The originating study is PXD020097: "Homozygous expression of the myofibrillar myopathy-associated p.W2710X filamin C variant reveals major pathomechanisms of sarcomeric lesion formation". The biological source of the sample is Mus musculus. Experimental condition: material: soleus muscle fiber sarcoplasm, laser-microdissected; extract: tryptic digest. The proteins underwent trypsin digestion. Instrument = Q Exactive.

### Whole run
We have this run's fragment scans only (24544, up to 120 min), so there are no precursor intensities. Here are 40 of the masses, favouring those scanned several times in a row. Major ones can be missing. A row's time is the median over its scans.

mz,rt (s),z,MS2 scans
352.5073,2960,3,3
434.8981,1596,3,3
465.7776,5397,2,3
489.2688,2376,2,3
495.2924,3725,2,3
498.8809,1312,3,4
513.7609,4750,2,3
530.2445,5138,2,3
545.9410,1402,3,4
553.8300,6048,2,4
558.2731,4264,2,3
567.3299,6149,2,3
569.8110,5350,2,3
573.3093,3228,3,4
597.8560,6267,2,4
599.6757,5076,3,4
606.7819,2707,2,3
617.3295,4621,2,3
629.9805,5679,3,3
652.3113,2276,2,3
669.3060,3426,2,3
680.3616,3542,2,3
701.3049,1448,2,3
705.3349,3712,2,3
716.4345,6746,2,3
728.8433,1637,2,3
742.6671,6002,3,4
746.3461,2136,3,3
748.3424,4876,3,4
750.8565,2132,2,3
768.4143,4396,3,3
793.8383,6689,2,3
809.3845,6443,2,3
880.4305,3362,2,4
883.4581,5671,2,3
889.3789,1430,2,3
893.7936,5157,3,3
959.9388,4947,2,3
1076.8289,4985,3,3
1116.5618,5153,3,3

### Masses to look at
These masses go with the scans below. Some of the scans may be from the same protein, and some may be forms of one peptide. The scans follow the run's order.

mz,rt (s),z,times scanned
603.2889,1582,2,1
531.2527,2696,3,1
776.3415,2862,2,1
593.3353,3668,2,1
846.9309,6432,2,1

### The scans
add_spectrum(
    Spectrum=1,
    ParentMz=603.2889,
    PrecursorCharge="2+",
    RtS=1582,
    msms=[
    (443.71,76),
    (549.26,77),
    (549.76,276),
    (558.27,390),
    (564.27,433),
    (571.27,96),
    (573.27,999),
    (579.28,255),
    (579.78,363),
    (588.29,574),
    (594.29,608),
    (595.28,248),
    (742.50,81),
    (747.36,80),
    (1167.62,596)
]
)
Peaks accounted for: -
Putative peptide: unknown

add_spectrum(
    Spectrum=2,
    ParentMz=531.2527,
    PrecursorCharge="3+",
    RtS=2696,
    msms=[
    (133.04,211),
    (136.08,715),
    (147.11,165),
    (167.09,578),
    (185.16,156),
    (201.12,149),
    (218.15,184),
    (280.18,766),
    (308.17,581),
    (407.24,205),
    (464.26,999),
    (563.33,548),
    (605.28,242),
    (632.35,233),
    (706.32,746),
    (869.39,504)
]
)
Peaks accounted for: b4 464.26, a2 280.18, y6 706.32, imm. Y 136.08, b2 308.17, a1 167.09, b5 563.33, y7 869.39, y5 605.28, imm. C(cam) 133.04, b3 407.24, y2 218.15, y1 147.11, y2-NH3 201.12
Putative peptide: (+57.02)-HLVGVC(+57.02)YTEEEAK
Estimated confidence: 55%
Competing matches: H(+57.02)LVGVC(+57.02)YTEEEAK (15%); another sequence or form (30%)

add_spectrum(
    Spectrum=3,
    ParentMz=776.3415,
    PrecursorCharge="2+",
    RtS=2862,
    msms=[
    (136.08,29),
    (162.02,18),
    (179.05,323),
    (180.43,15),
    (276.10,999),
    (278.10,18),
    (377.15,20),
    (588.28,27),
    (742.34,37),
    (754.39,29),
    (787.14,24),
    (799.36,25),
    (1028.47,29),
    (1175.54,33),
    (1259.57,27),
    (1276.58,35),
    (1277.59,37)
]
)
Peaks accounted for: y2 276.10, y1 179.05, b6 742.34, b11 M+1 1277.59, b11 1276.58, b10 1175.54, imm. Y 136.08, b9 1028.47, b7 799.36, y3 377.15
Putative peptide: KYESAYGTQFTPC(+57.02)
Estimated confidence: 99%

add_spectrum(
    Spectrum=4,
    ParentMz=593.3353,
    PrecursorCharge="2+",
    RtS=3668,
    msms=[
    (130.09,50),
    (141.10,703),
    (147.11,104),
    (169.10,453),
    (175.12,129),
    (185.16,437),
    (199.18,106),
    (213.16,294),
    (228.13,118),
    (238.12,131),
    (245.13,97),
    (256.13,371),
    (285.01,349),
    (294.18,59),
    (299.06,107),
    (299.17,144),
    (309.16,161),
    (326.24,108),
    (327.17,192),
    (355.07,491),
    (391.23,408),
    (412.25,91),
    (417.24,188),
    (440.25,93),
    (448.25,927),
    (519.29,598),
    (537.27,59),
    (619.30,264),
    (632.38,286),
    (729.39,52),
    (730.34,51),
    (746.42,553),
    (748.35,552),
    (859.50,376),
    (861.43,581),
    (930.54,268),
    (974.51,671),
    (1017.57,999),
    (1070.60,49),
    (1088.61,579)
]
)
Peaks accounted for: y10 1017.57, y4 448.25, a2 141.10, y5 519.29, y11 1088.61, y7 746.42, b2 169.10, y3 391.23, y8 859.50, b3 256.13, y6 632.38, y9 930.54, b4 327.17, b4-H2O 309.16, a4 299.17, b3-H2O 238.12, a3 228.13, y1 147.11, int. PF 245.13, b5 440.25, a5 412.25, y2 294.18, b6-NH3 537.27, y7-NH3 729.39, y1-NH3 130.09, y11-H2O 1070.60
Putative peptide: PASALNLAGPFK
Estimated confidence: 99%

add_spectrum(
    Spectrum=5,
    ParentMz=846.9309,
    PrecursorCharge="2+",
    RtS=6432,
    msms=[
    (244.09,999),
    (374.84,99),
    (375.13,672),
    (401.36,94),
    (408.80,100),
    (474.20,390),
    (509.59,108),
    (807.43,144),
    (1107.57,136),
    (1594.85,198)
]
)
Peaks accounted for: b2 244.09, b3 375.13, b4 474.20, y7 807.43
Putative peptide: (+57.02)-ADMVIEAVFEDLGVK
Estimated confidence: 40%
Competing matches: another sequence or form (60%)

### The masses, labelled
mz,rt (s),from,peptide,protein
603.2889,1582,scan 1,unlabelled,-
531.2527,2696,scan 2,(+57.02)-HLVGVC(+57.02)YTEEEAK (uncertain),"Cyc1, if the peptide is right"
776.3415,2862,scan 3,KYESAYGTQFTPC(+57.02),Hadha
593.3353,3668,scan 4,PASALNLAGPFK,Synpo2
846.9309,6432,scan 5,(+57.02)-ADMVIEAVFEDLGVK (only a guess),"Hadha, if the peptide is right"